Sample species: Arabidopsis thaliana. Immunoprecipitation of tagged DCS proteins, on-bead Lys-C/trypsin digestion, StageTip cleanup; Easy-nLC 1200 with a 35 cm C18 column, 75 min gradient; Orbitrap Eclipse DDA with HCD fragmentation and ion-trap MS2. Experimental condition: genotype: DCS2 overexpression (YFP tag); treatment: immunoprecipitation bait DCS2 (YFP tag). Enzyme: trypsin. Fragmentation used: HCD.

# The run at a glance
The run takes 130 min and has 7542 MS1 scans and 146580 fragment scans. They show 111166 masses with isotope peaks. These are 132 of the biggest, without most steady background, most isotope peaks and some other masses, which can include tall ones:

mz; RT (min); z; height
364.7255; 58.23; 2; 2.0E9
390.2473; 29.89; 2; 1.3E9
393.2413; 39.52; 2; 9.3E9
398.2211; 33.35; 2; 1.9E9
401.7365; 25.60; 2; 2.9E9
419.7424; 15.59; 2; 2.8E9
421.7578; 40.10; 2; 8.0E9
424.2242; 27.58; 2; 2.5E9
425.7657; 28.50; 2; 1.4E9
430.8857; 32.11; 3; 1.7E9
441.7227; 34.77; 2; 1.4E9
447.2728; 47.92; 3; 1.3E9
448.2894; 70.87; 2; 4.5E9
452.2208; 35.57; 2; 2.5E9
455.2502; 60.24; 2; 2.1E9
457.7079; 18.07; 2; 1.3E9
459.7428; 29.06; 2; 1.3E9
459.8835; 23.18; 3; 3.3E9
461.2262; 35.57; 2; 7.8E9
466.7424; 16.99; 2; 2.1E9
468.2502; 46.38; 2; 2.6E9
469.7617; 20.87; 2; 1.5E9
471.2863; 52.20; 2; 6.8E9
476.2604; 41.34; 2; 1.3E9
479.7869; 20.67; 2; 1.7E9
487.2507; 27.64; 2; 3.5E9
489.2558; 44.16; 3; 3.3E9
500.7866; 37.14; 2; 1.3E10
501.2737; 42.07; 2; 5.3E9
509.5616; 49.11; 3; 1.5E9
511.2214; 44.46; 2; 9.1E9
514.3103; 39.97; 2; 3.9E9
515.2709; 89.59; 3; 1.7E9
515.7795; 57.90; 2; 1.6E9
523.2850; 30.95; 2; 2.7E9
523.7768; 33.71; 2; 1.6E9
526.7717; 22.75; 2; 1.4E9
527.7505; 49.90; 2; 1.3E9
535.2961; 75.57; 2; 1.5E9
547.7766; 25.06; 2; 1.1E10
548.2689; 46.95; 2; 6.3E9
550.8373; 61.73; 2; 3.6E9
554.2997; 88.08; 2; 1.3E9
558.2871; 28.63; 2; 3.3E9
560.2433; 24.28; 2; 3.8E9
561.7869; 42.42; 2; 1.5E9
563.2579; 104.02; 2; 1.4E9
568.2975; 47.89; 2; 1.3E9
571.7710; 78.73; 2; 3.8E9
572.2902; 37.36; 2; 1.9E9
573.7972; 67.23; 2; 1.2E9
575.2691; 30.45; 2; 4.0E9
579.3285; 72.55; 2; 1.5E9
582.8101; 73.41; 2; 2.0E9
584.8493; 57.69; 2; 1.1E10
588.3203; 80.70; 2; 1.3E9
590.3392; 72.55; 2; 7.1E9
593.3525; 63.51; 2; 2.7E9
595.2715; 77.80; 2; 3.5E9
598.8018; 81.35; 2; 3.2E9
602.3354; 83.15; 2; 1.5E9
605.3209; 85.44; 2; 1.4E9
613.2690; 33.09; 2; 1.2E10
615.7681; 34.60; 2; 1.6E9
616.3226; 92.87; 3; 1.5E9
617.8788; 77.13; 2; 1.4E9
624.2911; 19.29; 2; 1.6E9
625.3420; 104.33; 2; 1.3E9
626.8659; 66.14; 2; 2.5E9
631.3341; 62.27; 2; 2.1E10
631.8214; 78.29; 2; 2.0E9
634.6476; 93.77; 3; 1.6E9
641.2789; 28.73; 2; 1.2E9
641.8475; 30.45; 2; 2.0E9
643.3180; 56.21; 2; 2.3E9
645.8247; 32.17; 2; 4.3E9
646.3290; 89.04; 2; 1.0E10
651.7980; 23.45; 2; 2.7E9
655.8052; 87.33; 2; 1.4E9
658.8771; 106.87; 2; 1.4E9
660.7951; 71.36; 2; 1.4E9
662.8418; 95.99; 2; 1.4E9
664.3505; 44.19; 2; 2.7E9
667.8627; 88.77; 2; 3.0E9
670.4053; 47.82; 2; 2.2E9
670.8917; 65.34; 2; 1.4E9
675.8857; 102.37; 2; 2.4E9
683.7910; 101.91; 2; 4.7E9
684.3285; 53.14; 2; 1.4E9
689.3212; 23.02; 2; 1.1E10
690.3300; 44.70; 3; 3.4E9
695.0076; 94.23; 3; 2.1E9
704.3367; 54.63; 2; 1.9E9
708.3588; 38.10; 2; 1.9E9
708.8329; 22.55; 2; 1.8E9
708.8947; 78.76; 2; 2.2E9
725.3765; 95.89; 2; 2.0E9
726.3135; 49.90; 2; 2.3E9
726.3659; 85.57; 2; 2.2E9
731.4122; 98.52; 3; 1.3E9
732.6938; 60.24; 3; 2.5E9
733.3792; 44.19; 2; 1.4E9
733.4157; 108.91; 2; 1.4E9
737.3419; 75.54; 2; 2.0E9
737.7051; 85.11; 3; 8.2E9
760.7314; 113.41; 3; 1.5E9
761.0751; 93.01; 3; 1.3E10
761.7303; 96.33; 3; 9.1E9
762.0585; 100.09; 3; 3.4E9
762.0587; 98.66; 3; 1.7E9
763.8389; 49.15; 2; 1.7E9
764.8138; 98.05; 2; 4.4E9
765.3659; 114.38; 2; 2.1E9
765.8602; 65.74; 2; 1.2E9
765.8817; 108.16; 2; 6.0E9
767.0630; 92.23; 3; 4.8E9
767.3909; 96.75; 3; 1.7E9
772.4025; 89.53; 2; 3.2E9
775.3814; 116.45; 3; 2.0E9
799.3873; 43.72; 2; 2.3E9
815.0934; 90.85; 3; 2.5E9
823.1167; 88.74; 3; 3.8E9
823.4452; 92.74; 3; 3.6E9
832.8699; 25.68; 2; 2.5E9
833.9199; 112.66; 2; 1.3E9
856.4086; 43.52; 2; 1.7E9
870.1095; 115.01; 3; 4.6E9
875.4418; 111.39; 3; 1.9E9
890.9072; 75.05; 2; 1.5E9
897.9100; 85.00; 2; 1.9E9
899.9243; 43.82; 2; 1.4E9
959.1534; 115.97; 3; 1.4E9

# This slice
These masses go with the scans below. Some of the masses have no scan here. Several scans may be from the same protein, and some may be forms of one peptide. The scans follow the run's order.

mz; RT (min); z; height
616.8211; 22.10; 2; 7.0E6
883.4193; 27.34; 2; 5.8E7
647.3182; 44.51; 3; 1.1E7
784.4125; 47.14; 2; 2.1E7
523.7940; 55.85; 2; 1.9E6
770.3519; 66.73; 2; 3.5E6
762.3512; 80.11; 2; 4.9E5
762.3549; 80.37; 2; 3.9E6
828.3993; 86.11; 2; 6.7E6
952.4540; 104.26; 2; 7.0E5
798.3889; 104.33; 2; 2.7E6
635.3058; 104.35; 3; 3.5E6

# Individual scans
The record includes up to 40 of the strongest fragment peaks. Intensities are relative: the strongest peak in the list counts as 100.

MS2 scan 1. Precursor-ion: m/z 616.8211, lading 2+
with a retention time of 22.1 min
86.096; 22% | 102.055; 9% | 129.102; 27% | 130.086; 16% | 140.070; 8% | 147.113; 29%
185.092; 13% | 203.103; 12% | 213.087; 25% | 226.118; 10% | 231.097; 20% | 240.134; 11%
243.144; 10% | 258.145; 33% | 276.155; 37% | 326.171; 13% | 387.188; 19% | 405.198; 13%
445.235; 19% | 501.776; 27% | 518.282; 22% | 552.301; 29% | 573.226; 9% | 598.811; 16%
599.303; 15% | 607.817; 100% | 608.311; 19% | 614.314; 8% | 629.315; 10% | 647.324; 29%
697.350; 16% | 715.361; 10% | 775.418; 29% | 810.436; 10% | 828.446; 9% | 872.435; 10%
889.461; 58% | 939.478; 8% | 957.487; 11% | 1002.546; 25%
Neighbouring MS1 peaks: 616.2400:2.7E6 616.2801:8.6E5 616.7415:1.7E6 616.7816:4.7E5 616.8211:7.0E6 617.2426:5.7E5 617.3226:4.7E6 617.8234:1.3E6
First choice: ETINKEIEEK (confidence 0.99)
Protein: Plasma membrane-associated cation-binding protein 1 (PCAP1, Q96262)
Ion assignments: y1 (147.113) | y2 (276.155) | y3 (405.198) | y4 (518.282) | y5 (647.324) | y6 (775.418) | y7 (889.461) | y7^2 (445.235) | y8 (1002.546) | y8^2 (501.776) | y9^2 (552.301) | b2 (231.097) | b6 (715.361) | b7 (828.446) | b8 (957.487) | y1-18 (129.102) | y1-17 (130.086) | y2-18 (258.145) | y3-18 (387.188) | y5-18 (629.315) | y7-17 (872.435) | b2-18 (213.087) | b3-18 (326.171) | b6-18 (697.350) | b7-18 (810.436) | b8-18 (939.478) | a1 (102.055) | a2 (203.103) | parent-18^2 (607.817) | parent-17^2 (608.311) | internal-NK (243.144) | imm L/I (86.096)

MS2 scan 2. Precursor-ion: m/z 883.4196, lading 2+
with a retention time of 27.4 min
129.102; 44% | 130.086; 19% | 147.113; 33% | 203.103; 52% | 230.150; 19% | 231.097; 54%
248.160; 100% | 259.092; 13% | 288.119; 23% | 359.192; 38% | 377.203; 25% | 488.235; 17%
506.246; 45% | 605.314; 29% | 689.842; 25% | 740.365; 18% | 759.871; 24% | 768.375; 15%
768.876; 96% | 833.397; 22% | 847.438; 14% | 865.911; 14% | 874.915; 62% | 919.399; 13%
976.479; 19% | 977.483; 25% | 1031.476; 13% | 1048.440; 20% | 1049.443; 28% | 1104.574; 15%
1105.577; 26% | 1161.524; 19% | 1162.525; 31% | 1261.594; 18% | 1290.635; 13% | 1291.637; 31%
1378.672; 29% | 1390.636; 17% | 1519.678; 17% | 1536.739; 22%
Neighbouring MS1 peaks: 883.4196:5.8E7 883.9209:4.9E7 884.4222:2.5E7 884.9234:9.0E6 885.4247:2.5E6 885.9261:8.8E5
First choice: TEGTSGEKEEIVEETK (confidence 0.99)
Protein: Plasma membrane-associated cation-binding protein 1 (PCAP1, Q96262)
Ion assignments: y1 (147.113) | y2 (248.160) | y3 (377.203) | y4 (506.246) | y5 (605.314) | y7 (847.438) | y8 (976.479) | y9 (1104.574) | y11 (1290.635) | y14^2 (768.375) | b2 (231.097) | b3 (288.119) | b9 (919.399) | b10 (1048.440) | b11 (1161.524) | y1-18 (129.102) | y1-17 (130.086) | y2-18 (230.150) | y3-18 (359.192) | y4-18 (488.235) | a2 (203.103) | internal-EE (259.092)

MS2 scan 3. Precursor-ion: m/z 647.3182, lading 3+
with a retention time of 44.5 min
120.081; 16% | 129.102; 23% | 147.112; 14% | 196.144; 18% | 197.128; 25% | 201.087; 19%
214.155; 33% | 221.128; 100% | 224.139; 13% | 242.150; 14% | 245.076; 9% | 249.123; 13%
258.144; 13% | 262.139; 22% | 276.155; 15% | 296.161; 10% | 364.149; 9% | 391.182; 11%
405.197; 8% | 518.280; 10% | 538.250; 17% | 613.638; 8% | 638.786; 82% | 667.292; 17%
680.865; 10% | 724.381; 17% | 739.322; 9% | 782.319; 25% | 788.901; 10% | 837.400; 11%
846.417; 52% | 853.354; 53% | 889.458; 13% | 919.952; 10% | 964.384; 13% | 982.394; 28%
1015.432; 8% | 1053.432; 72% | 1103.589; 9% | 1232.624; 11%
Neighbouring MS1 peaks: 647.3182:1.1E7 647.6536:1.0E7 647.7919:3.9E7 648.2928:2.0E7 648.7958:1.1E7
Compared with scan 1, this peptide measures about 707.31 Da heavier. Shared peaks include scan 1's y1, y2, y3, y4 and y7.
First choice: TFDESKETINKEIEEK (confidence 0.99)
Protein: Plasma membrane-associated cation-binding protein 1 (PCAP1, Q96262)
Ion assignments: y1 (147.112) | y2 (276.155) | y3 (405.197) | y4 (518.280) | y7 (889.458) | y9 (1103.589) | y10 (1232.624) | y11^2 (680.865) | y12^2 (724.381) | y13^2 (788.901) | y14^2 (846.417) | y15^2 (919.952) | y15^3 (613.638) | b2 (249.123) | b3 (364.149) | y1-18 (129.102) | y2-18 (258.144) | a2 (221.128) | imm F (120.081)

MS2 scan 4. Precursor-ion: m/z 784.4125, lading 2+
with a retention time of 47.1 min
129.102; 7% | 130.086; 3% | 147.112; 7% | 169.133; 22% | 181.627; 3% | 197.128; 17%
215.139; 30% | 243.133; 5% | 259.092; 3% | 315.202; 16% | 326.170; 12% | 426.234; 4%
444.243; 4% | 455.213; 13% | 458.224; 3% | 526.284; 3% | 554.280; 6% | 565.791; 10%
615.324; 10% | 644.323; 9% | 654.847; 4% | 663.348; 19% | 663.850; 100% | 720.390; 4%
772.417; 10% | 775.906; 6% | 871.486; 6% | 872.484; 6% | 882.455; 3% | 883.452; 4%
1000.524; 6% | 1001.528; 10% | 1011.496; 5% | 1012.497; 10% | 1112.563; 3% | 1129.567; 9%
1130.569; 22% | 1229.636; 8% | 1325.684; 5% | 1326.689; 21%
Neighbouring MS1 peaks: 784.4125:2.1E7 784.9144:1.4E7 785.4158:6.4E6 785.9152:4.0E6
First choice: EIPVEEVKAEEPAK (confidence 0.99)
Protein: Plasma membrane-associated cation-binding protein 1 (PCAP1, Q96262)
Ion assignments: y1 (147.112) | y3 (315.202) | y4 (444.243) | y6 (644.323) | y7 (772.417) | y8 (871.486) | y9 (1000.524) | y10 (1129.567) | y12 (1325.684) | y12^2 (663.348) | b2 (243.133) | y1-18 (129.102) | y1-17 (130.086) | y4-18 (426.234) | b10-17^2 (554.280) | a2 (215.139) | internal-PVE (326.170) | internal-PVEE (455.213) | internal-KAEE (458.224) | y8 iso1 (872.484)

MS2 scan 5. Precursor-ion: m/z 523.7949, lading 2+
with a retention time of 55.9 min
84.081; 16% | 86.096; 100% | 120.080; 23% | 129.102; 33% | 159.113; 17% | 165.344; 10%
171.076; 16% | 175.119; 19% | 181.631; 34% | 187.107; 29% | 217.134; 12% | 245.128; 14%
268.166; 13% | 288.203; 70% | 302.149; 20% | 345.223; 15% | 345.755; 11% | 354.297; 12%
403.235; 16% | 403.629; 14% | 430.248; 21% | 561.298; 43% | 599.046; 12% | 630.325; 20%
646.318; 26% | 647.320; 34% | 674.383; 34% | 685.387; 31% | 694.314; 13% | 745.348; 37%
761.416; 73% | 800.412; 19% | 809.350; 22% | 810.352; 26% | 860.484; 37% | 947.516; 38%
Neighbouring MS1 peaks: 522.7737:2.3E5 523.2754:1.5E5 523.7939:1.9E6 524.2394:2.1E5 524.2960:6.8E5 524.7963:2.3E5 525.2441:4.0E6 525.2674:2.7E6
First choice: VSVSLSEGIR (confidence 0.99)
Protein: Calcium-transporting ATPase 4, plasma membrane-type (ACA4, O22218)
Ion assignments: y1 (175.119) | y2 (288.203) | y3 (345.223) | y5 (561.298) | y6 (674.383) | y7 (761.416) | y8 (860.484) | y9 (947.516) | b2 (187.107) | b3-18 (268.166) | a2 (159.113) | imm L/I (86.096)

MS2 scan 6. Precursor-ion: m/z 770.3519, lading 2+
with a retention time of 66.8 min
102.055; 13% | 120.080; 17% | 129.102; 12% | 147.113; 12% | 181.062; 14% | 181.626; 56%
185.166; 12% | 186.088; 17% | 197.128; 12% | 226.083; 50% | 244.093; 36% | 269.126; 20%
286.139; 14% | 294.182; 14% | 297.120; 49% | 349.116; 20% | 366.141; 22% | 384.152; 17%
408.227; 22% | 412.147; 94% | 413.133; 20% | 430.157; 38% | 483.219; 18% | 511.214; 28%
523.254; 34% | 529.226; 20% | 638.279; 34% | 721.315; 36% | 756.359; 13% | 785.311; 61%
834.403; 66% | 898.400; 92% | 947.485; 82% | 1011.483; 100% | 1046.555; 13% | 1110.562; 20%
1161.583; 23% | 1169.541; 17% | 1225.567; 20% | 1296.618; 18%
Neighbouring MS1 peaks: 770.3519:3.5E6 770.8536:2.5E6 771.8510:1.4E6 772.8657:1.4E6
First choice: ENADVIIM(+15.99)DDNFK (confidence 0.99)
Protein: Calcium-transporting ATPase 4, plasma membrane-type (ACA4, O22218)
Ion assignments: y1 (147.113) | y2 (294.182) | y3 (408.227) | y4 (523.254) | y5 (638.279) | y6 (785.311) | y7 (898.400) | y8 (1011.483) | y9 (1110.562) | y10 (1225.567) | y11 (1296.618) | b2 (244.093) | b4 (430.157) | b5 (529.226) | y1-18 (129.102) | y6-64 (721.315) | y6-18^2 (384.152) | y7-64 (834.403) | y8-64 (947.485) | y9-64 (1046.555) | y10-64 (1161.583) | b2-18 (226.083) | b3-18 (297.120) | b4-18 (412.147) | b4-17 (413.133) | b5-18 (511.214) | a1 (102.055) | internal-NA (186.088) | internal-ADV (286.139) | imm F (120.080)

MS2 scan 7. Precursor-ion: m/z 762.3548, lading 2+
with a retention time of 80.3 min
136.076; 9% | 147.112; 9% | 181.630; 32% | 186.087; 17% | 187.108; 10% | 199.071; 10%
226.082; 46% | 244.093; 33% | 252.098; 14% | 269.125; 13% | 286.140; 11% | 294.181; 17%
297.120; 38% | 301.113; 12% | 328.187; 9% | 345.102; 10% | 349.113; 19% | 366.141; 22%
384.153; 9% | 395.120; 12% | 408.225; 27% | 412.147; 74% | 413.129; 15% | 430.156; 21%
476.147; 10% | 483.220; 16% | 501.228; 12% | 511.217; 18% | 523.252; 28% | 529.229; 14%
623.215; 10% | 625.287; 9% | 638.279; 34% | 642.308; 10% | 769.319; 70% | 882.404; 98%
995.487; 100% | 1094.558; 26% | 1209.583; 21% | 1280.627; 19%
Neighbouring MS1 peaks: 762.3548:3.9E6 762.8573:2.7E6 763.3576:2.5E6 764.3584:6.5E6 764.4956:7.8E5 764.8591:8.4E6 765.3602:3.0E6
Compared with scan 6, this peptide measures about 15.99 Da lighter. Recurring here: that scan's b2, b4, b5, y1, y2, y3, y4 and y5. Shifted by that mass: that scan's y6 to 769.319, y7 to 882.404, y8 to 995.487, y9 to 1094.558, y10 to 1209.583.
First choice: ENADVIIMDDNFK (confidence 0.99)
Protein: Calcium-transporting ATPase 4, plasma membrane-type (ACA4, O22218)
Ion assignments: y1 (147.112) | y2 (294.181) | y3 (408.225) | y4 (523.252) | y5 (638.279) | y6 (769.319) | y7 (882.404) | y8 (995.487) | y9 (1094.558) | y10 (1209.583) | y11 (1280.627) | b2 (244.093) | b4 (430.156) | b5 (529.229) | b6 (642.308) | b2-18 (226.082) | b3-18 (297.120) | b4-18 (412.147) | b4-17 (413.129) | b5-18 (511.217) | b6-17 (625.287) | a5 (501.228) | internal-NA (186.087) | internal-ADV (286.140) | internal-NAD (301.113) | internal-DVI (328.187) | internal-DDN (345.102) | internal-MDDN (476.147)

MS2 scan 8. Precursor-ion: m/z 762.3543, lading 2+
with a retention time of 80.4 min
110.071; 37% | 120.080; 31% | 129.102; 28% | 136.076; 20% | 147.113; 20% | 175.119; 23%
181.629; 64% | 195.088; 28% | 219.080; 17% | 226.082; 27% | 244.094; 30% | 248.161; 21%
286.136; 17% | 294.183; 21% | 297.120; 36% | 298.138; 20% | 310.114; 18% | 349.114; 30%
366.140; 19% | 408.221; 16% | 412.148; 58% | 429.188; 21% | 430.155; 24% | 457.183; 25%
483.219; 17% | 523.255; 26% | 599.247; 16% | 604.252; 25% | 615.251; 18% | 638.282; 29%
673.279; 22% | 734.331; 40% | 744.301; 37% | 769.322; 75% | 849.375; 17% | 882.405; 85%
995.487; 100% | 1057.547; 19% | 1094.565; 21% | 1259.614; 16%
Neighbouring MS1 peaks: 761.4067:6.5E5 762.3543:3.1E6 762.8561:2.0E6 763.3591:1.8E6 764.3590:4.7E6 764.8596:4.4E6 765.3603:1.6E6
Same precursor as scan 7 and at about the same time. Shared peaks include that scan's y2, y3, y4, y5, y6, y7, y8 and y9.
First choice: ENADVIIMDDNFK (confidence 0.99)
Protein: Calcium-transporting ATPase 4, plasma membrane-type (ACA4, O22218)
Ion assignments: y1 (147.113) | y2 (294.183) | y3 (408.221) | y4 (523.255) | y5 (638.282) | y6 (769.322) | y7 (882.405) | y8 (995.487) | y9 (1094.565) | b2 (244.094) | b4 (430.155) | y1-18 (129.102) | b2-18 (226.082) | b3-18 (297.120) | b4-18 (412.148) | imm F (120.080)

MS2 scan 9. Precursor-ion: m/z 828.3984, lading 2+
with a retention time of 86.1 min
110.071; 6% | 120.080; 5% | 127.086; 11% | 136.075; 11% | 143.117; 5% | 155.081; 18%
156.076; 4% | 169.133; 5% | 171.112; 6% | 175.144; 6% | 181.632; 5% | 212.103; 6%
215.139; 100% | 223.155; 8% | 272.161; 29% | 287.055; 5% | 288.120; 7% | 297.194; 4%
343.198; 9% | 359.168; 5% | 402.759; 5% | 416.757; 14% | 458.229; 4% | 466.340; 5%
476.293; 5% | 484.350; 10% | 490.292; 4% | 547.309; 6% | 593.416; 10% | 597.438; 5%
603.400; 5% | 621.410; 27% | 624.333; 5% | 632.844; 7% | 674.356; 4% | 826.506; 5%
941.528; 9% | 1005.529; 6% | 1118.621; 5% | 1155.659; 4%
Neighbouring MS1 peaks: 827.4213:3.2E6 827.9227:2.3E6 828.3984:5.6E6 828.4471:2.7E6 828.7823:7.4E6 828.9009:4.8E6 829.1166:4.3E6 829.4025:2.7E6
First choice: AVSEASSSFGAGYVAGPV (confidence 0.85)
Protein: Plasma membrane-associated cation-binding protein 1 (PCAP1, Q96262)
Ion assignments: y2 (215.139) | y3 (272.161) | y4 (343.198) | b2 (171.112) | b5 (458.229) | a2 (143.117) | internal-GP-28 (127.086) | internal-GP (155.081) | internal-SEA (288.120) | imm F (120.080) | imm Y (136.075)

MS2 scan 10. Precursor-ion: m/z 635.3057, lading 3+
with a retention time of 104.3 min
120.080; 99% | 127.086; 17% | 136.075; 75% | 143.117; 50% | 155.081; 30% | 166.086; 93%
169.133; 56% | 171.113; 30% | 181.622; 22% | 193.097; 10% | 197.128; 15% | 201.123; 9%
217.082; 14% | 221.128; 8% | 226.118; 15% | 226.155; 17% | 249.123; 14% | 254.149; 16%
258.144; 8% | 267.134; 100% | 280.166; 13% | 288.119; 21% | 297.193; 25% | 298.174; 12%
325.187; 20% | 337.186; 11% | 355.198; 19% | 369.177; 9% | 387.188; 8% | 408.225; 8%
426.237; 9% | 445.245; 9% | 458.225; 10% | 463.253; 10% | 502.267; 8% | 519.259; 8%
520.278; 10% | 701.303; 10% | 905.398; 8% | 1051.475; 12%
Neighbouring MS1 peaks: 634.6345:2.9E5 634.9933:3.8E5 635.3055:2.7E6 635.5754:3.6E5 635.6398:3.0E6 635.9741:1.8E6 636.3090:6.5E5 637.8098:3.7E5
Against scan 9, the neutral mass is about 248.11 Da heavier. The peaks in common include scan 9's b2 and b5. Shifted by that mass: that scan's y2 to 463.253 (y4 here), y3 to 520.278 (y5 here).
First choice: AVSEASSSFGAGYVAGPVTF (confidence 0.90)
Protein: Plasma membrane-associated cation-binding protein 1 (PCAP1, Q96262)
Ion assignments: y1 (166.086) | y2 (267.134) | y4 (463.253) | y5 (520.278) | b2 (171.113) | b3 (258.144) | b4 (387.188) | b5 (458.225) | b12 (1051.475) | y2-18 (249.123) | y4-18 (445.245) | y5-18 (502.267) | b4-18 (369.177) | b8-18 (701.303) | b10-18 (905.398) | a2 (143.117) | internal-GP-28 (127.086) | internal-GP (155.081) | internal-PV-28 (169.133) | internal-PV (197.128) | internal-VT (201.123) | internal-SE (217.082) | internal-AGP (226.118) | internal-GPV (254.149) | internal-PVT-18 (280.166) | internal-SEA (288.119) | internal-PVT (298.174) | internal-VAGP (325.187) | internal-GPVT (355.198) | imm F (120.080) | imm Y (136.075)

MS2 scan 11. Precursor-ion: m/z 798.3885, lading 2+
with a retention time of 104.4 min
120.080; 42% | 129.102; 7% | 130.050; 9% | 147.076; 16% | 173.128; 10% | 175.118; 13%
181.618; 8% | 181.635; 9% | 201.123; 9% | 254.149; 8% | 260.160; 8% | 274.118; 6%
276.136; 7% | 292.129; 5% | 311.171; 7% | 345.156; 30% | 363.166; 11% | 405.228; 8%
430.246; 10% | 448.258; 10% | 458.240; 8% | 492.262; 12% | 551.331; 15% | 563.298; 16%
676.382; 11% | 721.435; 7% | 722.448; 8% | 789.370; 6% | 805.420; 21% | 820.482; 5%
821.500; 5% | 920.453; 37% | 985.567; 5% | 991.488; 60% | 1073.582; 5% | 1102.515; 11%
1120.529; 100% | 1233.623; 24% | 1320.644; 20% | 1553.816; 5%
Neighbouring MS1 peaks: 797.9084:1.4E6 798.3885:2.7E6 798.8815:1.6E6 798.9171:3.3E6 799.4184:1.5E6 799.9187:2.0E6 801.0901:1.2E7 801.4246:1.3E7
First choice: AGFSIEADELASMVR (confidence 0.99)
Protein: Calcium-transporting ATPase 4, plasma membrane-type (ACA4, O22218)
Ion assignments: y1 (175.118) | y3 (405.228) | y4 (492.262) | y5 (563.298) | y6 (676.382) | y7 (805.420) | y8 (920.453) | y9 (991.488) | y10 (1120.529) | y11 (1233.623) | y12 (1320.644) | b3 (276.136) | b4 (363.166) | y10-18 (1102.515) | b4-18 (345.156) | b5-18 (458.240) | internal-SI-28 (173.128) | internal-SI (201.123) | internal-GFS-18 (274.118) | internal-GFS (292.129) | imm F (120.080)

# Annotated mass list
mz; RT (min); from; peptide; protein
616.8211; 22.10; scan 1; ETINKEIEEK; PCAP1
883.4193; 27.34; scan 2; TEGTSGEKEEIVEETK; PCAP1
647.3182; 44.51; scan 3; TFDESKETINKEIEEK; PCAP1
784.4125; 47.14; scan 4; EIPVEEVKAEEPAK; PCAP1
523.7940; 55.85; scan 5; VSVSLSEGIR; ACA4
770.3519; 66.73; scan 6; ENADVIIM(+15.99)DDNFK; ACA4
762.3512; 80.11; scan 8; ENADVIIMDDNFK; ACA4
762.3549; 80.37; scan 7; ENADVIIMDDNFK; ACA4
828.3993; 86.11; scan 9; AVSEASSSFGAGYVAGPV; PCAP1
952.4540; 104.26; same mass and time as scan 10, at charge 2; AVSEASSSFGAGYVAGPVTF; PCAP1
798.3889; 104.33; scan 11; AGFSIEADELASMVR; ACA4
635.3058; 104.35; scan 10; AVSEASSSFGAGYVAGPVTF; PCAP1

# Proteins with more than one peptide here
- Scans 1, 2, 3, 4, 9 and 10: 6 peptides of Plasma membrane-associated cation-binding protein 1 (PCAP1, Q96262). These scans cover residues 32-47, 102-121, 138-151 and 158-173 of its 225 residues.
- Scans 5, 6, 7, 8 and 11: 3 peptides of Calcium-transporting ATPase 4, plasma membrane-type (ACA4, O22218). These scans cover residues 91-105, 125-134 and 776-788 of its 1030 residues.